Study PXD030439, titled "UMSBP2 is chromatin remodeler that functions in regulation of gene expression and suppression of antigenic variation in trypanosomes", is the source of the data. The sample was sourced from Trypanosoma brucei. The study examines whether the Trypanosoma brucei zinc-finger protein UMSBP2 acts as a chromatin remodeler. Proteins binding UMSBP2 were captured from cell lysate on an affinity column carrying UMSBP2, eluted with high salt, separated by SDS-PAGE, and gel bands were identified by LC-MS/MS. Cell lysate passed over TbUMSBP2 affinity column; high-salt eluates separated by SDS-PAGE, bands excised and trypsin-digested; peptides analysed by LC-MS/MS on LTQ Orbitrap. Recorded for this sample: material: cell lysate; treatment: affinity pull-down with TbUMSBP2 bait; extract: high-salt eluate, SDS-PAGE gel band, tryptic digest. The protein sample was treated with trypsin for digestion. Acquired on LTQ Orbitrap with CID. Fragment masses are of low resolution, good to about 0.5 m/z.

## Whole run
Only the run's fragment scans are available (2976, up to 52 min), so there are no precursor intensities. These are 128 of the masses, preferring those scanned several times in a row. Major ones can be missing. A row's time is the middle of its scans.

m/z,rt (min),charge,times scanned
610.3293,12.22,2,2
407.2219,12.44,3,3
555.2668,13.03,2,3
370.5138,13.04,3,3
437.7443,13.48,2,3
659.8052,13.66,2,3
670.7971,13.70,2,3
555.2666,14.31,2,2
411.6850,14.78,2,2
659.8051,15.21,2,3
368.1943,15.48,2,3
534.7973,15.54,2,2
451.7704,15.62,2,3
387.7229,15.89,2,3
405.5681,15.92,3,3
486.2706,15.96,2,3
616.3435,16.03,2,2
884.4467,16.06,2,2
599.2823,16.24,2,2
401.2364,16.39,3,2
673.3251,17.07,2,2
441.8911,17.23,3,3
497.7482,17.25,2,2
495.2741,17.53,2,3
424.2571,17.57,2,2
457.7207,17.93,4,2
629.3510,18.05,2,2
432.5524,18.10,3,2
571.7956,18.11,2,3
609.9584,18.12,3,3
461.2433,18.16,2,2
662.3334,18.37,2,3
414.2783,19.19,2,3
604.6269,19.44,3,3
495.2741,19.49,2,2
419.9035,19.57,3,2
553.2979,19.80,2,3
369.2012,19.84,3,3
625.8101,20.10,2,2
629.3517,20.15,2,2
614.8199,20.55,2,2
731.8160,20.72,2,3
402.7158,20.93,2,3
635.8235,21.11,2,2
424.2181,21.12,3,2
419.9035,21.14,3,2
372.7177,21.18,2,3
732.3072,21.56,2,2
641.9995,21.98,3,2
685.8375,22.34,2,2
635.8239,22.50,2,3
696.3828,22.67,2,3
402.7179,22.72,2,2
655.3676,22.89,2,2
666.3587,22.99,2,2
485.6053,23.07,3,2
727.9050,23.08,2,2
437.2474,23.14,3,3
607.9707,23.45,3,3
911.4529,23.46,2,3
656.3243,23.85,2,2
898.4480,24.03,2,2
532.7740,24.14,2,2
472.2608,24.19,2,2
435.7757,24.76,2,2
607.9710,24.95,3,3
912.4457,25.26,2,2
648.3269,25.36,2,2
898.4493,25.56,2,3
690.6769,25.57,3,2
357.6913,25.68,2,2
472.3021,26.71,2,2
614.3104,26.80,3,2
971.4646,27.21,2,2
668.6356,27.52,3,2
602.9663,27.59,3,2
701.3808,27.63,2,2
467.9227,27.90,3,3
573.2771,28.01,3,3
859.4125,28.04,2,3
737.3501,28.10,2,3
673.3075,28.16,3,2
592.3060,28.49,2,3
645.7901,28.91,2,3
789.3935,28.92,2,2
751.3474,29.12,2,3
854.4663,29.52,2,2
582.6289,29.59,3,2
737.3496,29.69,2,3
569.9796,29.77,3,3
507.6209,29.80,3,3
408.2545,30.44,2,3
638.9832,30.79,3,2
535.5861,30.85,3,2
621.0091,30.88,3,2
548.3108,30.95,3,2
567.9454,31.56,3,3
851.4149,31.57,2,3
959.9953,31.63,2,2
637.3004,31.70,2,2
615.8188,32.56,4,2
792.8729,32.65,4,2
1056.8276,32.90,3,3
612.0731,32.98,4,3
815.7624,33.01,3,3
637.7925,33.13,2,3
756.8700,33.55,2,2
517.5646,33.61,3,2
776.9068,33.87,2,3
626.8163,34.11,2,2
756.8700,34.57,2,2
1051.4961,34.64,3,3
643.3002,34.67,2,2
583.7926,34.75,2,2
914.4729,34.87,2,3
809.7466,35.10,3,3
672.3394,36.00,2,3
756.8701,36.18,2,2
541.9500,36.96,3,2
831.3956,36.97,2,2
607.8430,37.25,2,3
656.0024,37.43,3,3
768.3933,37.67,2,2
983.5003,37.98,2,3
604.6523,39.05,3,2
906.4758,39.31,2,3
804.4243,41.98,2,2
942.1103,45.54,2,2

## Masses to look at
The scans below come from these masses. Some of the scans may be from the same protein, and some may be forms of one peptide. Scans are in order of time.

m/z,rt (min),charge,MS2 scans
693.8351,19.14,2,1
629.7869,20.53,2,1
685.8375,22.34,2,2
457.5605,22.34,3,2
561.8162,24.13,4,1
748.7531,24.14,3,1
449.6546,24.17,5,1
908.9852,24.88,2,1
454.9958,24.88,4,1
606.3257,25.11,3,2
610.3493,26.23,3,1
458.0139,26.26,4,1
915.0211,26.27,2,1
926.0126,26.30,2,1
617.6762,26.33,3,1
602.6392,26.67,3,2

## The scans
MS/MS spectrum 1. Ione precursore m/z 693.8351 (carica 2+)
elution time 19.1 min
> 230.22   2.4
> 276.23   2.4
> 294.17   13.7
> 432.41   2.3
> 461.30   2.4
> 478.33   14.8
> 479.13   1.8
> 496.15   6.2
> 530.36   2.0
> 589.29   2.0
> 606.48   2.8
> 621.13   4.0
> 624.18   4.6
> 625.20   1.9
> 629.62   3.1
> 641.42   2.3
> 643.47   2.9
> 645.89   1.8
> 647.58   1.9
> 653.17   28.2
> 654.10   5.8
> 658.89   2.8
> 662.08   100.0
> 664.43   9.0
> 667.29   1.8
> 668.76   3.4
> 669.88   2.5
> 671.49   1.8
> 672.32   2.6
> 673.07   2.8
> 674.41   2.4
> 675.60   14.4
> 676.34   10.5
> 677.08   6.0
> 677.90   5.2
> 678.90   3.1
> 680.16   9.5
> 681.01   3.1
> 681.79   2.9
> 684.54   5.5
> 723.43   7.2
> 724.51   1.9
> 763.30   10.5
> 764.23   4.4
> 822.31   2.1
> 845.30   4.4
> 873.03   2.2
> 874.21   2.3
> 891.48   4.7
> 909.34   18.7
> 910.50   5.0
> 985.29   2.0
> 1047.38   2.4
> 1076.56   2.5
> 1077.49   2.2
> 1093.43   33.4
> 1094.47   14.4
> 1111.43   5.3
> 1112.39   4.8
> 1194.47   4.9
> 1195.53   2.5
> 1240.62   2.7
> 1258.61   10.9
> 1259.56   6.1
Best candidate: KFSDSVVQSDM(ox)K (confidence 0.99)
Peak labels:
> 230.22   2.4 <?>
> 276.23   2.4 <?>
> 294.17   13.7 <y2>
> 432.41   2.3 <?>
> 461.30   2.4 <b4-NH3>
> 478.33   14.8 <b4>
> 479.13   1.8 <?>
> 496.15   6.2 <y4>
> 530.36   2.0 <?>
> 589.29   2.0 <?>
> 606.48   2.8 <?>
> 621.13   4.0 <?>
> 624.18   4.6 <y5>
> 625.20   1.9 <y5 isotope>
> 629.62   3.1 <?>
> 641.42   2.3 <?>
> 643.47   2.9 <?>
> 645.89   1.8 <?>
> 647.58   1.9 <?>
> 653.17   28.2 <?>
> 654.10   5.8 <?>
> 658.89   2.8 <?>
> 662.08   100.0 <?>
> 664.43   9.0 <b6>
> 667.29   1.8 <?>
> 668.76   3.4 <?>
> 669.88   2.5 <?>
> 671.49   1.8 <?>
> 672.32   2.6 <?>
> 673.07   2.8 <?>
> 674.41   2.4 <?>
> 675.60   14.4 <?>
> 676.34   10.5 <?>
> 677.08   6.0 <?>
> 677.90   5.2 <?>
> 678.90   3.1 <?>
> 680.16   9.5 <?>
> 681.01   3.1 <?>
> 681.79   2.9 <?>
> 684.54   5.5 <?>
> 723.43   7.2 <y6>
> 724.51   1.9 <y6 isotope>
> 763.30   10.5 <b7>
> 764.23   4.4 <b7 isotope>
> 822.31   2.1 <y7>
> 845.30   4.4 <?>
> 873.03   2.2 <?>
> 874.21   2.3 <?>
> 891.48   4.7 <?>
> 909.34   18.7 <y8>
> 910.50   5.0 <y8 isotope>
> 985.29   2.0 <?>
> 1047.38   2.4 <?>
> 1076.56   2.5 <b10-NH3>
> 1077.49   2.2 <?>
> 1093.43   33.4 <b10>
> 1094.47   14.4 <b10 isotope>
> 1111.43   5.3 <y10>
> 1112.39   4.8 <?>
> 1194.47   4.9 <?>
> 1195.53   2.5 <?>
> 1240.62   2.7 <?>
> 1258.61   10.9 <y11>
> 1259.56   6.1 <y11 isotope>

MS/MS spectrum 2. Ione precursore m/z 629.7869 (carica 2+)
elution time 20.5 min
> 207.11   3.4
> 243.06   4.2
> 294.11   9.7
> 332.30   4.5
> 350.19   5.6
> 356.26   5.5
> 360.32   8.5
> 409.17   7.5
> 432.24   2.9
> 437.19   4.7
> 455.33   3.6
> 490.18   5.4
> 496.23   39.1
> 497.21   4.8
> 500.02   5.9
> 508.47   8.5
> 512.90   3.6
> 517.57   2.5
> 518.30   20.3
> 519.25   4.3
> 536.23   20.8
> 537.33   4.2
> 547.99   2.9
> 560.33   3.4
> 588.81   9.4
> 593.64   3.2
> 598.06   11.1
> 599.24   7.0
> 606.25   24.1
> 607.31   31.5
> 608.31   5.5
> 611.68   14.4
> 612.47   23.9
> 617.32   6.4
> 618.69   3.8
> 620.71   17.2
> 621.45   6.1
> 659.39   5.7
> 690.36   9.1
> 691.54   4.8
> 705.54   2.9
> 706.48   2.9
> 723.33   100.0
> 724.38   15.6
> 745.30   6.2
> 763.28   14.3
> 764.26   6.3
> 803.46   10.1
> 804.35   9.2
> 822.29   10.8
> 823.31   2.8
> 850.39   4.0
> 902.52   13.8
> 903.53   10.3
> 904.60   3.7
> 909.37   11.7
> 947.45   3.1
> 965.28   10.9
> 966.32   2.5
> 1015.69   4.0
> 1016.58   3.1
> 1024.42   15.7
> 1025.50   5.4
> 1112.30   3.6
Compared with scan 1, this peptide measures about 128.10 Da lighter. The peaks in common include that scan's y2, y4, y6, y7 and y8. Moved by the same mass: that scan's b4 to 350.19 (b3 here), b6 to 536.23 (b5 here), b10 to 965.28 (b9 here).
Best candidate: FSDSVVQSDM(ox)K (confidence 0.99)
Peak labels:
> 207.11   3.4 <a2>
> 243.06   4.2 <?>
> 294.11   9.7 <y2>
> 332.30   4.5 <?>
> 350.19   5.6 <b3>
> 356.26   5.5 <?>
> 360.32   8.5 <?>
> 409.17   7.5 <?>
> 432.24   2.9 <?>
> 437.19   4.7 <b4>
> 455.33   3.6 <y8++>
> 490.18   5.4 <?>
> 496.23   39.1 <y4>
> 497.21   4.8 <y4 isotope>
> 500.02   5.9 <?>
> 508.47   8.5 <?>
> 512.90   3.6 <y9++>
> 517.57   2.5 <?>
> 518.30   20.3 <?>
> 519.25   4.3 <?>
> 536.23   20.8 <b5>
> 537.33   4.2 <b5 isotope>
> 547.99   2.9 <?>
> 560.33   3.4 <?>
> 588.81   9.4 <?>
> 593.64   3.2 <?>
> 598.06   11.1 <?>
> 599.24   7.0 <?>
> 606.25   24.1 <y5-H2O>
> 607.31   31.5 <a6>
> 608.31   5.5 <?>
> 611.68   14.4 <?>
> 612.47   23.9 <?>
> 617.32   6.4 <b6-H2O>
> 618.69   3.8 <?>
> 620.71   17.2 <precursor-H2O++>
> 621.45   6.1 <?>
> 659.39   5.7 <?>
> 690.36   9.1 <?>
> 691.54   4.8 <?>
> 705.54   2.9 <?>
> 706.48   2.9 <?>
> 723.33   100.0 <y6>
> 724.38   15.6 <y6 isotope>
> 745.30   6.2 <b7-H2O>
> 763.28   14.3 <b7>
> 764.26   6.3 <b7 isotope>
> 803.46   10.1 <?>
> 804.35   9.2 <?>
> 822.29   10.8 <y7>
> 823.31   2.8 <y7 isotope>
> 850.39   4.0 <b8>
> 902.52   13.8 <?>
> 903.53   10.3 <?>
> 904.60   3.7 <?>
> 909.37   11.7 <y8>
> 947.45   3.1 <b9-H2O>
> 965.28   10.9 <b9>
> 966.32   2.5 <b9 isotope>
> 1015.69   4.0 <?>
> 1016.58   3.1 <?>
> 1024.42   15.7 <y9>
> 1025.50   5.4 <y9 isotope>
> 1112.30   3.6 <b10>

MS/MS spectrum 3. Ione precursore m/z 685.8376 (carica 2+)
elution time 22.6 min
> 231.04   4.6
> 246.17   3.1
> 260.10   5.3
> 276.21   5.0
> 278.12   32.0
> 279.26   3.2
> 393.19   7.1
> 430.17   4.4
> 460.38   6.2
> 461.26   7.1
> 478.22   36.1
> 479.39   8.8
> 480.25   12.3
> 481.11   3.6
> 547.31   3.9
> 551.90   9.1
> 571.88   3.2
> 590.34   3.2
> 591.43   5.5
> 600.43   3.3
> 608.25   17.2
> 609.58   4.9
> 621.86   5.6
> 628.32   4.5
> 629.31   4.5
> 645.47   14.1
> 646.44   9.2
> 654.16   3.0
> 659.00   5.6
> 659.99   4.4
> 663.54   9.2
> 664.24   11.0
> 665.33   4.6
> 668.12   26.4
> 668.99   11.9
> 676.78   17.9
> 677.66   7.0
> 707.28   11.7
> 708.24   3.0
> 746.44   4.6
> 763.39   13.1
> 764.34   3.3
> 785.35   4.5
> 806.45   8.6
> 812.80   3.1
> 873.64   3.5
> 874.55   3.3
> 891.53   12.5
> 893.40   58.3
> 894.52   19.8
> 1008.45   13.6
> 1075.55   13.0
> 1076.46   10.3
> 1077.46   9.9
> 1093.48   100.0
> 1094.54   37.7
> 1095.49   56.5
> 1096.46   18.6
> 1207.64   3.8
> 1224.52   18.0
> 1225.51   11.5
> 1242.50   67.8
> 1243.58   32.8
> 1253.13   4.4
Compared with scan 1, this peptide measures about 16.00 Da lighter. Shared peaks include scan 1's b4, b6, b7 and b10. Moved by the same mass: scan 1's y2 to 278.12, y4 to 480.25, y5 to 608.25, y6 to 707.28, y7 to 806.45.
Best candidate: KFSDSVVQSDMK (confidence 0.99)
Peak labels:
> 231.04   4.6 <?>
> 246.17   3.1 <?>
> 260.10   5.3 <y2-H2O>
> 276.21   5.0 <b2>
> 278.12   32.0 <y2>
> 279.26   3.2 <?>
> 393.19   7.1 <y3>
> 430.17   4.4 <?>
> 460.38   6.2 <?>
> 461.26   7.1 <b4-NH3>
> 478.22   36.1 <b4>
> 479.39   8.8 <b4 isotope>
> 480.25   12.3 <y4>
> 481.11   3.6 <y4 isotope>
> 547.31   3.9 <?>
> 551.90   9.1 <?>
> 571.88   3.2 <?>
> 590.34   3.2 <?>
> 591.43   5.5 <?>
> 600.43   3.3 <?>
> 608.25   17.2 <y5>
> 609.58   4.9 <?>
> 621.86   5.6 <y11++>
> 628.32   4.5 <?>
> 629.31   4.5 <?>
> 645.47   14.1 <?>
> 646.44   9.2 <?>
> 654.16   3.0 <?>
> 659.00   5.6 <?>
> 659.99   4.4 <?>
> 663.54   9.2 <?>
> 664.24   11.0 <b6>
> 665.33   4.6 <b6 isotope>
> 668.12   26.4 <?>
> 668.99   11.9 <?>
> 676.78   17.9 <precursor-H2O++>
> 677.66   7.0 <?>
> 707.28   11.7 <y6>
> 708.24   3.0 <y6 isotope>
> 746.44   4.6 <b7-NH3>
> 763.39   13.1 <b7>
> 764.34   3.3 <b7 isotope>
> 785.35   4.5 <?>
> 806.45   8.6 <y7>
> 812.80   3.1 <?>
> 873.64   3.5 <?>
> 874.55   3.3 <?>
> 891.53   12.5 <b8>
> 893.40   58.3 <y8>
> 894.52   19.8 <y8 isotope>
> 1008.45   13.6 <y9>
> 1075.55   13.0 <b10-H2O>
> 1076.46   10.3 <?>
> 1077.46   9.9 <?>
> 1093.48   100.0 <b10>
> 1094.54   37.7 <b10 isotope>
> 1095.49   56.5 <y10>
> 1096.46   18.6 <y10 isotope>
> 1207.64   3.8 <b11-NH3>
> 1224.52   18.0 <b11>
> 1225.51   11.5 <?>
> 1242.50   67.8 <y11>
> 1243.58   32.8 <y11 isotope>
> 1253.13   4.4 <?>

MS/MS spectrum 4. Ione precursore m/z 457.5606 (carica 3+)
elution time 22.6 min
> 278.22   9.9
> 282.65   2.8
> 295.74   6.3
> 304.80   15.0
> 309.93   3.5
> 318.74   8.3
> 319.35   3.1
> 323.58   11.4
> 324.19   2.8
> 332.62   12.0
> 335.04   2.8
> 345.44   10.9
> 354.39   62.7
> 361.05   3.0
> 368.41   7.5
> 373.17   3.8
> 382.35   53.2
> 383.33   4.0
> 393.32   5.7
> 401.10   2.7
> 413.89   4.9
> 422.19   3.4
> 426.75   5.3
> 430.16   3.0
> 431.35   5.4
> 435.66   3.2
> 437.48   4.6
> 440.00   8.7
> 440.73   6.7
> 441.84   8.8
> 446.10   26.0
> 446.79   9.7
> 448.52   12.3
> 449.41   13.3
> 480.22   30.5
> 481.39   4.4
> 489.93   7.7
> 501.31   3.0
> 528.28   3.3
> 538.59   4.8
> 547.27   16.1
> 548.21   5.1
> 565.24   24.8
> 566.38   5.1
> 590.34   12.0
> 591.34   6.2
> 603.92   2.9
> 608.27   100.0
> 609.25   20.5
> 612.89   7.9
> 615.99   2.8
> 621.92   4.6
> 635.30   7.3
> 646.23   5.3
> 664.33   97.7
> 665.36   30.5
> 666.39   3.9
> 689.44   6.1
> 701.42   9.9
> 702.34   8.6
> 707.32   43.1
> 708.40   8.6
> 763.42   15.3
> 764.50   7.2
Same neutral mass as scan 3, in a different charge state and at about the same time. Shared peaks include scan 3's b6, b7, y2, y4, y5, y6 and y11++.
Best candidate: KFSDSVVQSDMK (confidence 0.99)
Peak labels:
> 278.22   9.9 <y2>
> 282.65   2.8 <?>
> 295.74   6.3 <?>
> 304.80   15.0 <y5++>
> 309.93   3.5 <?>
> 318.74   8.3 <?>
> 319.35   3.1 <?>
> 323.58   11.4 <?>
> 324.19   2.8 <?>
> 332.62   12.0 <b6++>
> 335.04   2.8 <?>
> 345.44   10.9 <?>
> 354.39   62.7 <y6++>
> 361.05   3.0 <?>
> 368.41   7.5 <?>
> 373.17   3.8 <?>
> 382.35   53.2 <b7++>
> 383.33   4.0 <?>
> 393.32   5.7 <?>
> 401.10   2.7 <?>
> 413.89   4.9 <?>
> 422.19   3.4 <?>
> 426.75   5.3 <?>
> 430.16   3.0 <?>
> 431.35   5.4 <?>
> 435.66   3.2 <?>
> 437.48   4.6 <?>
> 440.00   8.7 <?>
> 440.73   6.7 <?>
> 441.84   8.8 <?>
> 446.10   26.0 <b8++>
> 446.79   9.7 <?>
> 448.52   12.3 <?>
> 449.41   13.3 <?>
> 480.22   30.5 <y4>
> 481.39   4.4 <y4 isotope>
> 489.93   7.7 <?>
> 501.31   3.0 <?>
> 528.28   3.3 <?>
> 538.59   4.8 <?>
> 547.27   16.1 <b10++ or b5-H2O>
> 548.21   5.1 <?>
> 565.24   24.8 <b5>
> 566.38   5.1 <b5 isotope>
> 590.34   12.0 <y5-H2O>
> 591.34   6.2 <?>
> 603.92   2.9 <?>
> 608.27   100.0 <y5>
> 609.25   20.5 <y5 isotope>
> 612.89   7.9 <?>
> 615.99   2.8 <?>
> 621.92   4.6 <y11++>
> 635.30   7.3 <?>
> 646.23   5.3 <?>
> 664.33   97.7 <b6>
> 665.36   30.5 <b6 isotope>
> 666.39   3.9 <?>
> 689.44   6.1 <?>
> 701.42   9.9 <?>
> 702.34   8.6 <?>
> 707.32   43.1 <y6>
> 708.40   8.6 <y6 isotope>
> 763.42   15.3 <b7>
> 764.50   7.2 <b7 isotope>

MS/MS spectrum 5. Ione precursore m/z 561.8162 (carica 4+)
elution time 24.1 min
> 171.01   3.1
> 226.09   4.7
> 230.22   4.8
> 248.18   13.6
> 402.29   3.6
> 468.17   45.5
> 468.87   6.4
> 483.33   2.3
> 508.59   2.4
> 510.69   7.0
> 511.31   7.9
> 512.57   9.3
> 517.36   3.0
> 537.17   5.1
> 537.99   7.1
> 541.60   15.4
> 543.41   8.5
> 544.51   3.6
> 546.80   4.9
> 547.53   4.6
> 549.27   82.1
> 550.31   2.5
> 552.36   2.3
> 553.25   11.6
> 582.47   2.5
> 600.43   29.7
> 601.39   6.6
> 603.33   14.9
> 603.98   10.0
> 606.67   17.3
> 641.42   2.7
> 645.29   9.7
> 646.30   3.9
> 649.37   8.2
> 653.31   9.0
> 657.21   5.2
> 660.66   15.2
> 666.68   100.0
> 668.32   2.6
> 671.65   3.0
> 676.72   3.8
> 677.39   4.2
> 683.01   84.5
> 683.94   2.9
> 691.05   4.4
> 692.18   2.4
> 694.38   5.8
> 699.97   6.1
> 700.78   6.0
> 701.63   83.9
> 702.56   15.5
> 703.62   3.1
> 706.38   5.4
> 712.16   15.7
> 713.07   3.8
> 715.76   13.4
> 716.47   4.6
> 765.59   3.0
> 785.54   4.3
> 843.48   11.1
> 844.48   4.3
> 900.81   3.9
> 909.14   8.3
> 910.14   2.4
Best candidate: VVTKGDDKPVIQVQFRGETK (confidence 0.99)
Peak labels:
> 171.01   3.1 <?>
> 226.09   4.7 <?>
> 230.22   4.8 <y2-H2O>
> 248.18   13.6 <y2>
> 402.29   3.6 <?>
> 468.17   45.5 <y12+++>
> 468.87   6.4 <?>
> 483.33   2.3 <?>
> 508.59   2.4 <?>
> 510.69   7.0 <?>
> 511.31   7.9 <?>
> 512.57   9.3 <?>
> 517.36   3.0 <?>
> 537.17   5.1 <?>
> 537.99   7.1 <?>
> 541.60   15.4 <?>
> 543.41   8.5 <?>
> 544.51   3.6 <?>
> 546.80   4.9 <?>
> 547.53   4.6 <?>
> 549.27   82.1 <y14+++>
> 550.31   2.5 <?>
> 552.36   2.3 <?>
> 553.25   11.6 <?>
> 582.47   2.5 <b6-H2O>
> 600.43   29.7 <b6>
> 601.39   6.6 <b6 isotope>
> 603.33   14.9 <y10++>
> 603.98   10.0 <?>
> 606.67   17.3 <y16+++>
> 641.42   2.7 <?>
> 645.29   9.7 <?>
> 646.30   3.9 <?>
> 649.37   8.2 <y17+++>
> 653.31   9.0 <y11++>
> 657.21   5.2 <?>
> 660.66   15.2 <?>
> 666.68   100.0 <b18+++>
> 668.32   2.6 <?>
> 671.65   3.0 <?>
> 676.72   3.8 <?>
> 677.39   4.2 <?>
> 683.01   84.5 <y18+++>
> 683.94   2.9 <?>
> 691.05   4.4 <?>
> 692.18   2.4 <?>
> 694.38   5.8 <?>
> 699.97   6.1 <?>
> 700.78   6.0 <?>
> 701.63   83.9 <y12++>
> 702.56   15.5 <?>
> 703.62   3.1 <?>
> 706.38   5.4 <?>
> 712.16   15.7 <?>
> 713.07   3.8 <?>
> 715.76   13.4 <?>
> 716.47   4.6 <?>
> 765.59   3.0 <y13++>
> 785.54   4.3 <?>
> 843.48   11.1 <b8>
> 844.48   4.3 <b8 isotope>
> 900.81   3.9 <?>
> 909.14   8.3 <y16++>
> 910.14   2.4 <?>

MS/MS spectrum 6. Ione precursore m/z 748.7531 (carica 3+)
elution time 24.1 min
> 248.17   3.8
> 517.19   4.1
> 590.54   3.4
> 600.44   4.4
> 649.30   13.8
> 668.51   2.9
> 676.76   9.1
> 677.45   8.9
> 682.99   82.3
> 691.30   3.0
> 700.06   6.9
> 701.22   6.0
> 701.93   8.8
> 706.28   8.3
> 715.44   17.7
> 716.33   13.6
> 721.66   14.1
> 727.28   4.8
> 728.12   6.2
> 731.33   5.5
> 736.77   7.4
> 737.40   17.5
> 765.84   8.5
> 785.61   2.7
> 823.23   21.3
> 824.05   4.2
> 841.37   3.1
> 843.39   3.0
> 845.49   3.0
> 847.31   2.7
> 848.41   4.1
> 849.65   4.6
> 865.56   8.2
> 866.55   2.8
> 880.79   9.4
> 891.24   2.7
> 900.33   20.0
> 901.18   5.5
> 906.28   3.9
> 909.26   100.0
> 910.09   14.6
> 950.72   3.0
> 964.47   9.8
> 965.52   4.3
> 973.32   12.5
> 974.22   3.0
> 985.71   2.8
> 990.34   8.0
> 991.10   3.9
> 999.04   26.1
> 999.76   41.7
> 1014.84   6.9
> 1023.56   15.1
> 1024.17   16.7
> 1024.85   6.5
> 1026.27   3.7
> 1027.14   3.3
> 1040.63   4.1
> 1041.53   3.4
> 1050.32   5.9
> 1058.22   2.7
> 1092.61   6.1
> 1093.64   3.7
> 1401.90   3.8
The same neutral mass as scan 5, in a different charge state and at about the same time. The peaks in common include that scan's b6, b8, y2, y13++, y16++, y17+++ and y18+++.
Best candidate: VVTKGDDKPVIQVQFRGETK (confidence 0.99)
Peak labels:
> 248.17   3.8 <y2>
> 517.19   4.1 <?>
> 590.54   3.4 <y5>
> 600.44   4.4 <b6>
> 649.30   13.8 <y17+++>
> 668.51   2.9 <?>
> 676.76   9.1 <?>
> 677.45   8.9 <?>
> 682.99   82.3 <y18+++>
> 691.30   3.0 <?>
> 700.06   6.9 <?>
> 701.22   6.0 <?>
> 701.93   8.8 <?>
> 706.28   8.3 <?>
> 715.44   17.7 <b7>
> 716.33   13.6 <?>
> 721.66   14.1 <?>
> 727.28   4.8 <?>
> 728.12   6.2 <?>
> 731.33   5.5 <?>
> 736.77   7.4 <?>
> 737.40   17.5 <y6>
> 765.84   8.5 <y13++>
> 785.61   2.7 <?>
> 823.23   21.3 <y14++>
> 824.05   4.2 <?>
> 841.37   3.1 <?>
> 843.39   3.0 <b8>
> 845.49   3.0 <?>
> 847.31   2.7 <?>
> 848.41   4.1 <y7-NH3>
> 849.65   4.6 <?>
> 865.56   8.2 <y7>
> 866.55   2.8 <y7 isotope>
> 880.79   9.4 <y15++>
> 891.24   2.7 <?>
> 900.33   20.0 <y16-H2O++ or y16-NH3++>
> 901.18   5.5 <?>
> 906.28   3.9 <b16++>
> 909.26   100.0 <y16++>
> 910.09   14.6 <?>
> 950.72   3.0 <?>
> 964.47   9.8 <y8>
> 965.52   4.3 <y8 isotope>
> 973.32   12.5 <y17++>
> 974.22   3.0 <?>
> 985.71   2.8 <?>
> 990.34   8.0 <b18-H2O++>
> 991.10   3.9 <?>
> 999.04   26.1 <b18++>
> 999.76   41.7 <?>
> 1014.84   6.9 <?>
> 1023.56   15.1 <y18++>
> 1024.17   16.7 <?>
> 1024.85   6.5 <?>
> 1026.27   3.7 <?>
> 1027.14   3.3 <?>
> 1040.63   4.1 <?>
> 1041.53   3.4 <?>
> 1050.32   5.9 <?>
> 1058.22   2.7 <?>
> 1092.61   6.1 <y9>
> 1093.64   3.7 <y9 isotope>
> 1401.90   3.8 <y12>

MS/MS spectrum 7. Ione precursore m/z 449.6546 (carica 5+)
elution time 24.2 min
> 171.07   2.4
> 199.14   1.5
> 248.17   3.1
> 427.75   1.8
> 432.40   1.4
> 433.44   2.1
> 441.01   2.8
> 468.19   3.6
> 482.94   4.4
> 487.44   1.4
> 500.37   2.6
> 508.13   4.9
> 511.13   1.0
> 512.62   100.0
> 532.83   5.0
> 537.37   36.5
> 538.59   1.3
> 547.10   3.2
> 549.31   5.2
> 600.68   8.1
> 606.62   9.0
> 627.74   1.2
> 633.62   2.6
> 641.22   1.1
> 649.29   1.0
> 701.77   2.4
Same neutral mass as scan 5, at another charge and at about the same time. Recurring here: that scan's y2, y12++, y14+++ and y16+++.
Best candidate: VVTKGDDKPVIQVQFRGETK (confidence 0.90)
Peak labels:
> 171.07   2.4 <a2>
> 199.14   1.5 <?>
> 248.17   3.1 <y2>
> 427.75   1.8 <?>
> 432.40   1.4 <?>
> 433.44   2.1 <y7++>
> 441.01   2.8 <?>
> 468.19   3.6 <?>
> 482.94   4.4 <y8++>
> 487.44   1.4 <?>
> 500.37   2.6 <?>
> 508.13   4.9 <?>
> 511.13   1.0 <?>
> 512.62   100.0 <?>
> 532.83   5.0 <?>
> 537.37   36.5 <?>
> 538.59   1.3 <?>
> 547.10   3.2 <?>
> 549.31   5.2 <y14+++>
> 600.68   8.1 <?>
> 606.62   9.0 <y16+++>
> 627.74   1.2 <?>
> 633.62   2.6 <?>
> 641.22   1.1 <?>
> 649.29   1.0 <?>
> 701.77   2.4 <y12++>

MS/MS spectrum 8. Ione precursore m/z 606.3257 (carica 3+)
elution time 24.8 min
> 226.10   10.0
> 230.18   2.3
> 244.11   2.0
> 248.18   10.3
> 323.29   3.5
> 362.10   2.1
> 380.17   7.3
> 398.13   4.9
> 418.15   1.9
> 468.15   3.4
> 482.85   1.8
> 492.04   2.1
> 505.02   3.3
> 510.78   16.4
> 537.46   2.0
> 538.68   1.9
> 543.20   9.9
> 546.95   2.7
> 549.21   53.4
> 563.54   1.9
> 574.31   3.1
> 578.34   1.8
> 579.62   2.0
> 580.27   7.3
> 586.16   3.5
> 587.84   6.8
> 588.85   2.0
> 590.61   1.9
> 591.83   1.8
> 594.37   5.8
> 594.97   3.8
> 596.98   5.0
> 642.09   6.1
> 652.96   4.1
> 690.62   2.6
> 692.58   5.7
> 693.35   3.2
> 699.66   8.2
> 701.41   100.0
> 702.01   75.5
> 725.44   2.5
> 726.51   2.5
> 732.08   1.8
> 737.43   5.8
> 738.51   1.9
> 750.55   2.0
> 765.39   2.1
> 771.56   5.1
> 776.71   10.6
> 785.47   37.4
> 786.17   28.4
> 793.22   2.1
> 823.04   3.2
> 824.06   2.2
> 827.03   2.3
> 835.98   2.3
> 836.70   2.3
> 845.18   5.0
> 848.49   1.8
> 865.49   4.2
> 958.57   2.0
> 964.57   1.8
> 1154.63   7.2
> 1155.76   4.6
Against scan 5, this peptide measures about 427.28 Da lighter. The peaks in common include scan 5's y2, y11++, y12++, y13++ and y14+++.
Best candidate: GDDKPVIQVQFRGETK (confidence 0.99)
Peak labels:
> 226.10   10.0 <?>
> 230.18   2.3 <y2-H2O>
> 244.11   2.0 <?>
> 248.18   10.3 <y2>
> 323.29   3.5 <?>
> 362.10   2.1 <?>
> 380.17   7.3 <?>
> 398.13   4.9 <b4-H2O>
> 418.15   1.9 <?>
> 468.15   3.4 <?>
> 482.85   1.8 <?>
> 492.04   2.1 <?>
> 505.02   3.3 <?>
> 510.78   16.4 <y13+++>
> 537.46   2.0 <?>
> 538.68   1.9 <?>
> 543.20   9.9 <y14-H2O+++>
> 546.95   2.7 <y9++>
> 549.21   53.4 <y14+++>
> 563.54   1.9 <?>
> 574.31   3.1 <?>
> 578.34   1.8 <?>
> 579.62   2.0 <?>
> 580.27   7.3 <?>
> 586.16   3.5 <?>
> 587.84   6.8 <?>
> 588.85   2.0 <?>
> 590.61   1.9 <?>
> 591.83   1.8 <?>
> 594.37   5.8 <?>
> 594.97   3.8 <?>
> 596.98   5.0 <?>
> 642.09   6.1 <?>
> 652.96   4.1 <y11++>
> 690.62   2.6 <?>
> 692.58   5.7 <?>
> 693.35   3.2 <?>
> 699.66   8.2 <?>
> 701.41   100.0 <y12++>
> 702.01   75.5 <?>
> 725.44   2.5 <b7>
> 726.51   2.5 <?>
> 732.08   1.8 <?>
> 737.43   5.8 <y6>
> 738.51   1.9 <y6 isotope>
> 750.55   2.0 <?>
> 765.39   2.1 <y13++>
> 771.56   5.1 <?>
> 776.71   10.6 <b14-H2O++>
> 785.47   37.4 <b14++>
> 786.17   28.4 <?>
> 793.22   2.1 <?>
> 823.04   3.2 <y14++>
> 824.06   2.2 <?>
> 827.03   2.3 <?>
> 835.98   2.3 <b15++>
> 836.70   2.3 <?>
> 845.18   5.0 <?>
> 848.49   1.8 <?>
> 865.49   4.2 <y7>
> 958.57   2.0 <?>
> 964.57   1.8 <y8>
> 1154.63   7.2 <?>
> 1155.76   4.6 <?>

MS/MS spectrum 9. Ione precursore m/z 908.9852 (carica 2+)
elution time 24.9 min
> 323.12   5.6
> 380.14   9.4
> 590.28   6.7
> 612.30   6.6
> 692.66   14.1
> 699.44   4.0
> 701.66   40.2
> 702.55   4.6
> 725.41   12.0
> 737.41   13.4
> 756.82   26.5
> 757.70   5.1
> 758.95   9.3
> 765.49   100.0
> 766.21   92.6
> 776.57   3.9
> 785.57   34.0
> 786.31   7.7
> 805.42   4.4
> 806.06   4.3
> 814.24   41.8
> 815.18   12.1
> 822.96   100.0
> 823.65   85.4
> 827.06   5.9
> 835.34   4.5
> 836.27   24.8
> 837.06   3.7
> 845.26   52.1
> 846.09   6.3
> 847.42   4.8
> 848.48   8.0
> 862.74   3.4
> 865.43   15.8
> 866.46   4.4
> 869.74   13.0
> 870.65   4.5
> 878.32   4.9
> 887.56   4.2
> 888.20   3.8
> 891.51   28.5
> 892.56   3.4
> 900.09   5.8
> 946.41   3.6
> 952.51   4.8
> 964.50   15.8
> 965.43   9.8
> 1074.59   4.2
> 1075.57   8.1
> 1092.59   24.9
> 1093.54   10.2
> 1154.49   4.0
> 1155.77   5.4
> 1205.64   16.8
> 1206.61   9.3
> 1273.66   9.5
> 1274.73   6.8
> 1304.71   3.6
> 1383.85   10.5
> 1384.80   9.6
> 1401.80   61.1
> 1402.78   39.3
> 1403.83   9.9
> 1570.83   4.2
The same neutral mass as scan 8, in a different charge state and at about the same time. The peaks in common include scan 8's b7, b14++, y6, y7, y8, y12++, y13++ and y14++.
Best candidate: GDDKPVIQVQFRGETK (confidence 0.99)
Peak labels:
> 323.12   5.6 <?>
> 380.14   9.4 <?>
> 590.28   6.7 <y5>
> 612.30   6.6 <b6>
> 692.66   14.1 <b12++ or y12-H2O++>
> 699.44   4.0 <?>
> 701.66   40.2 <y12++>
> 702.55   4.6 <?>
> 725.41   12.0 <b7>
> 737.41   13.4 <y6>
> 756.82   26.5 <?>
> 757.70   5.1 <?>
> 758.95   9.3 <?>
> 765.49   100.0 <y13++>
> 766.21   92.6 <?>
> 776.57   3.9 <?>
> 785.57   34.0 <b14++>
> 786.31   7.7 <?>
> 805.42   4.4 <?>
> 806.06   4.3 <?>
> 814.24   41.8 <?>
> 815.18   12.1 <?>
> 822.96   100.0 <y14++>
> 823.65   85.4 <?>
> 827.06   5.9 <?>
> 835.34   4.5 <b8-H2O>
> 836.27   24.8 <?>
> 837.06   3.7 <?>
> 845.26   52.1 <?>
> 846.09   6.3 <?>
> 847.42   4.8 <y7-H2O>
> 848.48   8.0 <y7-NH3>
> 862.74   3.4 <?>
> 865.43   15.8 <y7>
> 866.46   4.4 <y7 isotope>
> 869.74   13.0 <?>
> 870.65   4.5 <?>
> 878.32   4.9 <?>
> 887.56   4.2 <?>
> 888.20   3.8 <?>
> 891.51   28.5 <?>
> 892.56   3.4 <?>
> 900.09   5.8 <precursor-H2O++>
> 946.41   3.6 <?>
> 952.51   4.8 <b9>
> 964.50   15.8 <y8>
> 965.43   9.8 <y8 isotope>
> 1074.59   4.2 <y9-H2O>
> 1075.57   8.1 <y9-NH3>
> 1092.59   24.9 <y9>
> 1093.54   10.2 <y9 isotope>
> 1154.49   4.0 <?>
> 1155.77   5.4 <?>
> 1205.64   16.8 <y10>
> 1206.61   9.3 <y10 isotope>
> 1273.66   9.5 <?>
> 1274.73   6.8 <?>
> 1304.71   3.6 <y11>
> 1383.85   10.5 <b12>
> 1384.80   9.6 <?>
> 1401.80   61.1 <y12>
> 1402.78   39.3 <y12 isotope>
> 1403.83   9.9 <?>
> 1570.83   4.2 <?>

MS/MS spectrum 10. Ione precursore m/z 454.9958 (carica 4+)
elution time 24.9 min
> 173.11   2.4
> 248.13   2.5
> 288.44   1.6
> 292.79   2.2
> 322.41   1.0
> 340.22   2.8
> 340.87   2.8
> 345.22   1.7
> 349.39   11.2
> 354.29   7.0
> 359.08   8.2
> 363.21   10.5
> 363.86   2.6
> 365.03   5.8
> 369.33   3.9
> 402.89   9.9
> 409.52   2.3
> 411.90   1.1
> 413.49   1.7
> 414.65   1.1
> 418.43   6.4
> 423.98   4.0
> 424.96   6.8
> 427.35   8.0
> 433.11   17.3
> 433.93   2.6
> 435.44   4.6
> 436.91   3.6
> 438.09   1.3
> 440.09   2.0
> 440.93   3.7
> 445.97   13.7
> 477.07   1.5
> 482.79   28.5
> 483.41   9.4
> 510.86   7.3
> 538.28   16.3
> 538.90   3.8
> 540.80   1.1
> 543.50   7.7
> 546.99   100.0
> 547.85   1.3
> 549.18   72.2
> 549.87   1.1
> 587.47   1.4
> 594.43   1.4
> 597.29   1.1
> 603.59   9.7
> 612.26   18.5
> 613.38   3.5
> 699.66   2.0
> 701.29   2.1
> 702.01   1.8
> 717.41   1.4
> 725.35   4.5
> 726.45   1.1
Same neutral mass as scan 8, in a different charge state and at about the same time. Recurring here: that scan's b7, y2, y9++ and y14+++.
Best candidate: GDDKPVIQVQFRGETK (confidence 0.99)
Peak labels:
> 173.11   2.4 <b2>
> 248.13   2.5 <y2>
> 288.44   1.6 <?>
> 292.79   2.2 <?>
> 322.41   1.0 <?>
> 340.22   2.8 <?>
> 340.87   2.8 <?>
> 345.22   1.7 <?>
> 349.39   11.2 <?>
> 354.29   7.0 <?>
> 359.08   8.2 <y3-H2O or y9-H2O+++>
> 363.21   10.5 <b7++>
> 363.86   2.6 <?>
> 365.03   5.8 <?>
> 369.33   3.9 <y6++>
> 402.89   9.9 <y10+++>
> 409.52   2.3 <?>
> 411.90   1.1 <?>
> 413.49   1.7 <?>
> 414.65   1.1 <?>
> 418.43   6.4 <?>
> 423.98   4.0 <?>
> 424.96   6.8 <?>
> 427.35   8.0 <b8++>
> 433.11   17.3 <y7++>
> 433.93   2.6 <?>
> 435.44   4.6 <?>
> 436.91   3.6 <?>
> 438.09   1.3 <?>
> 440.09   2.0 <?>
> 440.93   3.7 <?>
> 445.97   13.7 <?>
> 477.07   1.5 <?>
> 482.79   28.5 <y8++>
> 483.41   9.4 <?>
> 510.86   7.3 <?>
> 538.28   16.3 <y9-NH3++ or y9-H2O++>
> 538.90   3.8 <?>
> 540.80   1.1 <?>
> 543.50   7.7 <?>
> 546.99   100.0 <y9++>
> 547.85   1.3 <?>
> 549.18   72.2 <y14+++>
> 549.87   1.1 <?>
> 587.47   1.4 <?>
> 594.43   1.4 <?>
> 597.29   1.1 <?>
> 603.59   9.7 <y10++>
> 612.26   18.5 <b6>
> 613.38   3.5 <b6 isotope>
> 699.66   2.0 <?>
> 701.29   2.1 <?>
> 702.01   1.8 <?>
> 717.41   1.4 <?>
> 725.35   4.5 <b7>
> 726.45   1.1 <b7 isotope>

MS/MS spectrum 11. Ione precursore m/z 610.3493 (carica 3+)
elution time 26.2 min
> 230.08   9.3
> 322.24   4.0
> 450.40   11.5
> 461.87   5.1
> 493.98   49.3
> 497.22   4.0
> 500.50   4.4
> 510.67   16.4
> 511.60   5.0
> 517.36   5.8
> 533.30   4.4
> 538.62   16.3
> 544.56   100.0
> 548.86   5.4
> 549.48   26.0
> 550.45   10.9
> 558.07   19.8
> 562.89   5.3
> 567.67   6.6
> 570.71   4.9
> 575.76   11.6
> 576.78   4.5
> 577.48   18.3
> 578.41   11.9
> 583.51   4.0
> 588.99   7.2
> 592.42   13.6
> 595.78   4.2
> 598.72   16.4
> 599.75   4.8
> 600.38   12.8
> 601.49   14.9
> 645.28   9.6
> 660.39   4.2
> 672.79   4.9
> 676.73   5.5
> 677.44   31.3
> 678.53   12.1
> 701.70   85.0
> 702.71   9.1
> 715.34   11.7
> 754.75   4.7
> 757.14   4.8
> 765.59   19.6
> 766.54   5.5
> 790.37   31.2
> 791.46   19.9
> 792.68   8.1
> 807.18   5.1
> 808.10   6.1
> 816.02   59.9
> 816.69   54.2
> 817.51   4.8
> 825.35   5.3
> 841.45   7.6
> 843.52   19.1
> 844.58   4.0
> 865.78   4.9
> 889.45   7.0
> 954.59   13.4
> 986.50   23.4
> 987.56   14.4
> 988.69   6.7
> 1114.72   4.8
Against scan 5, the neutral mass is about 415.21 Da lighter. The peaks in common include scan 5's b6 and b8. Moved by the same mass, divided by the ion's charge: scan 5's y12++ to 493.98 (y8++ here), y13++ to 558.07 (y9++ here), y16++ to 701.70 (y12++ here), y17+++ to 510.67 (y13+++ here), y18+++ to 544.56 (y14+++ here).
Best candidate: VVTKGDDKPVIQVQFR (confidence 0.99)
Peak labels:
> 230.08   9.3 <?>
> 322.24   4.0 <y2>
> 450.40   11.5 <y3>
> 461.87   5.1 <?>
> 493.98   49.3 <y8++>
> 497.22   4.0 <?>
> 500.50   4.4 <?>
> 510.67   16.4 <y13+++>
> 511.60   5.0 <?>
> 517.36   5.8 <?>
> 533.30   4.4 <?>
> 538.62   16.3 <?>
> 544.56   100.0 <y14+++>
> 548.86   5.4 <?>
> 549.48   26.0 <y4>
> 550.45   10.9 <y4 isotope>
> 558.07   19.8 <y9++>
> 562.89   5.3 <?>
> 567.67   6.6 <?>
> 570.71   4.9 <?>
> 575.76   11.6 <?>
> 576.78   4.5 <?>
> 577.48   18.3 <?>
> 578.41   11.9 <?>
> 583.51   4.0 <?>
> 588.99   7.2 <?>
> 592.42   13.6 <?>
> 595.78   4.2 <?>
> 598.72   16.4 <?>
> 599.75   4.8 <?>
> 600.38   12.8 <b6>
> 601.49   14.9 <?>
> 645.28   9.6 <?>
> 660.39   4.2 <y5-NH3>
> 672.79   4.9 <?>
> 676.73   5.5 <?>
> 677.44   31.3 <y5>
> 678.53   12.1 <y5 isotope>
> 701.70   85.0 <y12++>
> 702.71   9.1 <?>
> 715.34   11.7 <b7>
> 754.75   4.7 <b14++>
> 757.14   4.8 <?>
> 765.59   19.6 <y13++>
> 766.54   5.5 <?>
> 790.37   31.2 <y6>
> 791.46   19.9 <y6 isotope>
> 792.68   8.1 <?>
> 807.18   5.1 <?>
> 808.10   6.1 <?>
> 816.02   59.9 <y14++>
> 816.69   54.2 <?>
> 817.51   4.8 <?>
> 825.35   5.3 <?>
> 841.45   7.6 <?>
> 843.52   19.1 <b8>
> 844.58   4.0 <b8 isotope>
> 865.78   4.9 <y15++>
> 889.45   7.0 <y7>
> 954.59   13.4 <?>
> 986.50   23.4 <y8>
> 987.56   14.4 <y8 isotope>
> 988.69   6.7 <?>
> 1114.72   4.8 <y9>

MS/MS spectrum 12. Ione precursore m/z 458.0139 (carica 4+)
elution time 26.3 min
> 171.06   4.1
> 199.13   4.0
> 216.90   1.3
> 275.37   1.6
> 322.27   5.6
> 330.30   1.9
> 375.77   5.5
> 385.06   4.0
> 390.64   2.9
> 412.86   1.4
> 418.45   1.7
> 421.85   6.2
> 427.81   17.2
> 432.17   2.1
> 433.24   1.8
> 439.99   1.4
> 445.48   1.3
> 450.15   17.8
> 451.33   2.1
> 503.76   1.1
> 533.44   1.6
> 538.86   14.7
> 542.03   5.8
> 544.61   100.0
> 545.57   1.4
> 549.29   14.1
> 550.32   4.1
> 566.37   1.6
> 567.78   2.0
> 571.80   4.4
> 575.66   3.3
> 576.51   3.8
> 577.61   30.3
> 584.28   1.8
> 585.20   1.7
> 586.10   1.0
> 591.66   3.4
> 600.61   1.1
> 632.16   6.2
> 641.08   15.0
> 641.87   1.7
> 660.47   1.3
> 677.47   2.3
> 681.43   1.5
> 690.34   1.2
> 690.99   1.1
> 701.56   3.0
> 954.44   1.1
The same neutral mass as scan 11, at another charge and at about the same time. The peaks in common include scan 11's y2, y3, y4, y5, y12++ and y14+++.
Best candidate: VVTKGDDKPVIQVQFR (confidence 0.99)
Peak labels:
> 171.06   4.1 <a2>
> 199.13   4.0 <b2>
> 216.90   1.3 <?>
> 275.37   1.6 <?>
> 322.27   5.6 <y2>
> 330.30   1.9 <?>
> 375.77   5.5 <?>
> 385.06   4.0 <b11+++>
> 390.64   2.9 <?>
> 412.86   1.4 <?>
> 418.45   1.7 <?>
> 421.85   6.2 <?>
> 427.81   17.2 <b12+++>
> 432.17   2.1 <y3-H2O>
> 433.24   1.8 <?>
> 439.99   1.4 <?>
> 445.48   1.3 <?>
> 450.15   17.8 <y3>
> 451.33   2.1 <y3 isotope>
> 503.76   1.1 <?>
> 533.44   1.6 <?>
> 538.86   14.7 <?>
> 542.03   5.8 <?>
> 544.61   100.0 <y14+++>
> 545.57   1.4 <?>
> 549.29   14.1 <y4>
> 550.32   4.1 <y4 isotope>
> 566.37   1.6 <?>
> 567.78   2.0 <?>
> 571.80   4.4 <?>
> 575.66   3.3 <?>
> 576.51   3.8 <?>
> 577.61   30.3 <?>
> 584.28   1.8 <?>
> 585.20   1.7 <?>
> 586.10   1.0 <?>
> 591.66   3.4 <?>
> 600.61   1.1 <?>
> 632.16   6.2 <?>
> 641.08   15.0 <b12++>
> 641.87   1.7 <?>
> 660.47   1.3 <?>
> 677.47   2.3 <y5>
> 681.43   1.5 <?>
> 690.34   1.2 <?>
> 690.99   1.1 <?>
> 701.56   3.0 <y12++>
> 954.44   1.1 <?>

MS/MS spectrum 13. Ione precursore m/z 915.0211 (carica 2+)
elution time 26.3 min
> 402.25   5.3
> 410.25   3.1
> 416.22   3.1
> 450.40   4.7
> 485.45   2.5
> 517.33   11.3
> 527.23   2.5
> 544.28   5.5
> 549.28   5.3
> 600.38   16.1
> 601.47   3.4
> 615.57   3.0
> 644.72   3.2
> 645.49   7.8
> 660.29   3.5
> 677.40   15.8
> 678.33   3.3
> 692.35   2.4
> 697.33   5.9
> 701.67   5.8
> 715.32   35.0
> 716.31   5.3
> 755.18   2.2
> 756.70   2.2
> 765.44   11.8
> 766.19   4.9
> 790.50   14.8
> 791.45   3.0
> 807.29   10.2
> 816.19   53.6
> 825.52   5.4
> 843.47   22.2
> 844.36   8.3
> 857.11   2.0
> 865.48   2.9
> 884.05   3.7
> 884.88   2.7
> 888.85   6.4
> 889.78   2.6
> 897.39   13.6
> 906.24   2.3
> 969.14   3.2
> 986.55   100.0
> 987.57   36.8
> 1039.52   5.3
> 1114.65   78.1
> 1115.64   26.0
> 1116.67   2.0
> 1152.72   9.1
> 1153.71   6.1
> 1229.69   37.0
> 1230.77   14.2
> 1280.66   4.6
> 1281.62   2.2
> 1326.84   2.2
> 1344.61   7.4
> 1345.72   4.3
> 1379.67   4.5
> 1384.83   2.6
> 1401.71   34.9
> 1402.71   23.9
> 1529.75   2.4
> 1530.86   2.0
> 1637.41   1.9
Same neutral mass as scan 11, in a different charge state and at about the same time. Shared peaks include scan 11's y4, y5, y6, y8, y9, y13++, y14++ and y15++.
Best candidate: VVTKGDDKPVIQVQFR (confidence 0.99)
Peak labels:
> 402.25   5.3 <?>
> 410.25   3.1 <b4-H2O>
> 416.22   3.1 <?>
> 450.40   4.7 <?>
> 485.45   2.5 <?>
> 517.33   11.3 <?>
> 527.23   2.5 <?>
> 544.28   5.5 <?>
> 549.28   5.3 <y4>
> 600.38   16.1 <b6>
> 601.47   3.4 <b6 isotope>
> 615.57   3.0 <y10++>
> 644.72   3.2 <?>
> 645.49   7.8 <?>
> 660.29   3.5 <y5-NH3>
> 677.40   15.8 <y5>
> 678.33   3.3 <y5 isotope>
> 692.35   2.4 <?>
> 697.33   5.9 <b7-H2O>
> 701.67   5.8 <?>
> 715.32   35.0 <b7>
> 716.31   5.3 <b7 isotope>
> 755.18   2.2 <?>
> 756.70   2.2 <?>
> 765.44   11.8 <y13++>
> 766.19   4.9 <?>
> 790.50   14.8 <y6>
> 791.45   3.0 <y6 isotope>
> 807.29   10.2 <?>
> 816.19   53.6 <y14++>
> 825.52   5.4 <b8-H2O>
> 843.47   22.2 <b8>
> 844.36   8.3 <b8 isotope>
> 857.11   2.0 <?>
> 865.48   2.9 <y15++>
> 884.05   3.7 <?>
> 884.88   2.7 <?>
> 888.85   6.4 <?>
> 889.78   2.6 <?>
> 897.39   13.6 <?>
> 906.24   2.3 <?>
> 969.14   3.2 <?>
> 986.55   100.0 <y8>
> 987.57   36.8 <y8 isotope>
> 1039.52   5.3 <b10>
> 1114.65   78.1 <y9>
> 1115.64   26.0 <y9 isotope>
> 1116.67   2.0 <?>
> 1152.72   9.1 <b11>
> 1153.71   6.1 <b11 isotope>
> 1229.69   37.0 <y10>
> 1230.77   14.2 <y10 isotope>
> 1280.66   4.6 <b12>
> 1281.62   2.2 <b12 isotope>
> 1326.84   2.2 <y11-H2O>
> 1344.61   7.4 <?>
> 1345.72   4.3 <?>
> 1379.67   4.5 <b13>
> 1384.83   2.6 <?>
> 1401.71   34.9 <y12>
> 1402.71   23.9 <y12 isotope>
> 1529.75   2.4 <y13>
> 1530.86   2.0 <y13 isotope>
> 1637.41   1.9 <?>

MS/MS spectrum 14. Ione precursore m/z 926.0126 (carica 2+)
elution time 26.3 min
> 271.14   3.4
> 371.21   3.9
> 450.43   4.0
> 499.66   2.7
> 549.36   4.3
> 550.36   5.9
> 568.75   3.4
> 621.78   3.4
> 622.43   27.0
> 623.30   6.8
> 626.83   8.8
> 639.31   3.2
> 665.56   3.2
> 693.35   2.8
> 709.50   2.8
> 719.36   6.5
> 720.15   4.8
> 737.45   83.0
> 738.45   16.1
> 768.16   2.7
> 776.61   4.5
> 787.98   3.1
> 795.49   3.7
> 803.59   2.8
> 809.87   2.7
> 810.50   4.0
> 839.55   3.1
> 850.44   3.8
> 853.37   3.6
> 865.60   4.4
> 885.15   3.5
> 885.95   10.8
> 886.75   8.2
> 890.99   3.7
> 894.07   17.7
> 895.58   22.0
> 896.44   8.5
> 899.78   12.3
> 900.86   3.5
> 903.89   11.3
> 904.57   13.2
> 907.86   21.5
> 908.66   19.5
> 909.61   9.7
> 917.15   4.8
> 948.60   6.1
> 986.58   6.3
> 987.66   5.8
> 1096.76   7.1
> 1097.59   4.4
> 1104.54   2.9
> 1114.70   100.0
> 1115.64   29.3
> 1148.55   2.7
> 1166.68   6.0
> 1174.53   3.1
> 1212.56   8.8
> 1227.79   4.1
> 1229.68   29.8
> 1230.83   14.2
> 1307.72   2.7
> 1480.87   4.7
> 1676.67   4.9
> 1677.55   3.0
Against scan 13, this peptide measures about 21.98 Da heavier. Recurring here: that scan's y4, y8, y9 and y10. Shifted by that mass, divided by the ion's charge: that scan's b6 to 622.43, b7 to 737.45, b8 to 865.60, b11 to 1174.53, y13++ to 776.61.
Best candidate: VVTKGDDKPVIQVQFR plus a sodium ion in place of a proton (+21.982 Da), site not determined (confidence 0.90)
Peak labels:
> 271.14   3.4 <?>
> 371.21   3.9 <?>
> 450.43   4.0 <?>
> 499.66   2.7 <?>
> 549.36   4.3 <y4>
> 550.36   5.9 <?>
> 568.75   3.4 <?>
> 621.78   3.4 <?>
> 622.43   27.0 <b6>
> 623.30   6.8 <b6 isotope>
> 626.83   8.8 <?>
> 639.31   3.2 <?>
> 665.56   3.2 <?>
> 693.35   2.8 <?>
> 709.50   2.8 <a7>
> 719.36   6.5 <b7-H2O>
> 720.15   4.8 <?>
> 737.45   83.0 <b7>
> 738.45   16.1 <b7 isotope>
> 768.16   2.7 <?>
> 776.61   4.5 <y13++>
> 787.98   3.1 <?>
> 795.49   3.7 <?>
> 803.59   2.8 <?>
> 809.87   2.7 <?>
> 810.50   4.0 <?>
> 839.55   3.1 <?>
> 850.44   3.8 <?>
> 853.37   3.6 <?>
> 865.60   4.4 <b8>
> 885.15   3.5 <?>
> 885.95   10.8 <?>
> 886.75   8.2 <?>
> 890.99   3.7 <?>
> 894.07   17.7 <?>
> 895.58   22.0 <?>
> 896.44   8.5 <?>
> 899.78   12.3 <?>
> 900.86   3.5 <?>
> 903.89   11.3 <?>
> 904.57   13.2 <?>
> 907.86   21.5 <?>
> 908.66   19.5 <?>
> 909.61   9.7 <?>
> 917.15   4.8 <precursor-H2O++>
> 948.60   6.1 <?>
> 986.58   6.3 <y8>
> 987.66   5.8 <?>
> 1096.76   7.1 <y9-H2O>
> 1097.59   4.4 <?>
> 1104.54   2.9 <?>
> 1114.70   100.0 <y9>
> 1115.64   29.3 <y9 isotope>
> 1148.55   2.7 <?>
> 1166.68   6.0 <?>
> 1174.53   3.1 <b11>
> 1212.56   8.8 <?>
> 1227.79   4.1 <?>
> 1229.68   29.8 <y10>
> 1230.83   14.2 <y10 isotope>
> 1307.72   2.7 <?>
> 1480.87   4.7 <?>
> 1676.67   4.9 <?>
> 1677.55   3.0 <?>

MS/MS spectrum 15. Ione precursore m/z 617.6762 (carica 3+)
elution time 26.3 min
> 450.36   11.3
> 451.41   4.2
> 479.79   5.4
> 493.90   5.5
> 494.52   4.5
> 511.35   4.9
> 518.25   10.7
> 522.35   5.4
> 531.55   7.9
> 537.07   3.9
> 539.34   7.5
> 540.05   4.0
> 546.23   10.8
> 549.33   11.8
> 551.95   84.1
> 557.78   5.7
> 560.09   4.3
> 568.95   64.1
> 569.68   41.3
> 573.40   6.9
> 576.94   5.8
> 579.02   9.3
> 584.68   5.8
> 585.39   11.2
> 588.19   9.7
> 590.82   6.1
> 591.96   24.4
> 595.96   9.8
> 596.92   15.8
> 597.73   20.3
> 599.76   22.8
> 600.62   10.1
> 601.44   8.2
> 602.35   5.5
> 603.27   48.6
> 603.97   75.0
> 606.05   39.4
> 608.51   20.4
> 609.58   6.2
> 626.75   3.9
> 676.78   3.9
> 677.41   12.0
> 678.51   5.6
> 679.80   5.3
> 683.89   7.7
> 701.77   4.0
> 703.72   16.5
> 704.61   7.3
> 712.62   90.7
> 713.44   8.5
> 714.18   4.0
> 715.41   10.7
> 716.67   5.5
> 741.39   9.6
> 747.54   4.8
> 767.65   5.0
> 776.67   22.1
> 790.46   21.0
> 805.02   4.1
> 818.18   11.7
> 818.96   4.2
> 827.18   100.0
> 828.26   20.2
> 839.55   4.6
Compared with scan 13, the neutral mass is about 21.98 Da heavier. Shared peaks include that scan's y4, y5 and y6. Moved by the same mass, divided by the ion's charge: scan 13's y13++ to 776.67, y14++ to 827.18.
Best candidate: VVTKGDDKPVIQVQFR and a sodium ion in place of a proton (+21.982 Da), position not fixed by the fragments (confidence 0.90)
Peak labels:
> 450.36   11.3 <y3>
> 451.41   4.2 <y3 isotope>
> 479.79   5.4 <?>
> 493.90   5.5 <?>
> 494.52   4.5 <?>
> 511.35   4.9 <?>
> 518.25   10.7 <y13+++>
> 522.35   5.4 <?>
> 531.55   7.9 <?>
> 537.07   3.9 <?>
> 539.34   7.5 <?>
> 540.05   4.0 <?>
> 546.23   10.8 <?>
> 549.33   11.8 <y4>
> 551.95   84.1 <y14+++>
> 557.78   5.7 <?>
> 560.09   4.3 <?>
> 568.95   64.1 <?>
> 569.68   41.3 <?>
> 573.40   6.9 <?>
> 576.94   5.8 <?>
> 579.02   9.3 <?>
> 584.68   5.8 <?>
> 585.39   11.2 <?>
> 588.19   9.7 <b11++>
> 590.82   6.1 <?>
> 591.96   24.4 <?>
> 595.96   9.8 <?>
> 596.92   15.8 <?>
> 597.73   20.3 <?>
> 599.76   22.8 <?>
> 600.62   10.1 <?>
> 601.44   8.2 <?>
> 602.35   5.5 <?>
> 603.27   48.6 <?>
> 603.97   75.0 <?>
> 606.05   39.4 <?>
> 608.51   20.4 <?>
> 609.58   6.2 <?>
> 626.75   3.9 <?>
> 676.78   3.9 <?>
> 677.41   12.0 <y5>
> 678.51   5.6 <y5 isotope>
> 679.80   5.3 <?>
> 683.89   7.7 <?>
> 701.77   4.0 <?>
> 703.72   16.5 <?>
> 704.61   7.3 <?>
> 712.62   90.7 <y12++>
> 713.44   8.5 <?>
> 714.18   4.0 <?>
> 715.41   10.7 <?>
> 716.67   5.5 <?>
> 741.39   9.6 <?>
> 747.54   4.8 <?>
> 767.65   5.0 <?>
> 776.67   22.1 <y13++>
> 790.46   21.0 <y6>
> 805.02   4.1 <?>
> 818.18   11.7 <?>
> 818.96   4.2 <?>
> 827.18   100.0 <y14++>
> 828.26   20.2 <?>
> 839.55   4.6 <?>

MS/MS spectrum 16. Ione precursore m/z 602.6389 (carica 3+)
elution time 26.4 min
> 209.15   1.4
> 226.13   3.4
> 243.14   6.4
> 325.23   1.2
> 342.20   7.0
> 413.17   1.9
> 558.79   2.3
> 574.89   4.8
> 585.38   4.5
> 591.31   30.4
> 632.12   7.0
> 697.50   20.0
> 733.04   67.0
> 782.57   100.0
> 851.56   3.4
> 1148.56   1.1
Best candidate: NQVAMNPTNTVFDAKR (confidence 0.90)
Peak labels:
> 209.15   1.4 <?>
> 226.13   3.4 <b2-NH3>
> 243.14   6.4 <b2>
> 325.23   1.2 <?>
> 342.20   7.0 <b3>
> 413.17   1.9 <b4>
> 558.79   2.3 <y15-H2O+++>
> 574.89   4.8 <y10++>
> 585.38   4.5 <?>
> 591.31   30.4 <?>
> 632.12   7.0 <y11++>
> 697.50   20.0 <y12++>
> 733.04   67.0 <y13++>
> 782.57   100.0 <y14++>
> 851.56   3.4 <?>
> 1148.56   1.1 <y10>

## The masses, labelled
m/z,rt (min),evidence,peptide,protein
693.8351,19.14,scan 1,KFSDSVVQSDM(ox)K,Heat shock 70 kDa protein 4 (P11145)
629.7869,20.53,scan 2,FSDSVVQSDM(ox)K,Heat shock 70 kDa protein 4 (P11145)
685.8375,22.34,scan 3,KFSDSVVQSDMK,Heat shock 70 kDa protein 4 (P11145)
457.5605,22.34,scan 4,KFSDSVVQSDMK,Heat shock 70 kDa protein 4 (P11145)
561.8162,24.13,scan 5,VVTKGDDKPVIQVQFRGETK,Heat shock 70 kDa protein 4 (P11145)
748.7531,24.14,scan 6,VVTKGDDKPVIQVQFRGETK,Heat shock 70 kDa protein 4 (P11145)
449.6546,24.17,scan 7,VVTKGDDKPVIQVQFRGETK,Heat shock 70 kDa protein 4 (P11145)
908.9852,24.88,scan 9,GDDKPVIQVQFRGETK,Heat shock 70 kDa protein 4 (P11145)
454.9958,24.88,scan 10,GDDKPVIQVQFRGETK,Heat shock 70 kDa protein 4 (P11145)
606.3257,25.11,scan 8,GDDKPVIQVQFRGETK,Heat shock 70 kDa protein 4 (P11145)
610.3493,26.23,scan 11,VVTKGDDKPVIQVQFR,Heat shock 70 kDa protein 4 (P11145)
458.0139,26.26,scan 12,VVTKGDDKPVIQVQFR,Heat shock 70 kDa protein 4 (P11145)
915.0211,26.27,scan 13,VVTKGDDKPVIQVQFR,Heat shock 70 kDa protein 4 (P11145)
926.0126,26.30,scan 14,"VVTKGDDKPVIQVQFR plus a sodium ion in place of a proton (+21.982 Da), site not determined",Heat shock 70 kDa protein 4 (P11145)
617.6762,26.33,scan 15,"VVTKGDDKPVIQVQFR, carrying a sodium ion in place of a proton (+21.982 Da) at an undetermined site",Heat shock 70 kDa protein 4 (P11145)
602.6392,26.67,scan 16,NQVAMNPTNTVFDAKR,Heat shock 70 kDa protein 4 (P11145)

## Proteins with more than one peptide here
- Scans 1, 2, 3, 4, 5, 6, 7, 8, 9, 10, 11, 12, 13, 14, 15 and 16: 6 peptides of Heat shock 70 kDa protein 4 (P11145). These scans cover residues 57-72, 77-88 and 94-113 of its 661 residues.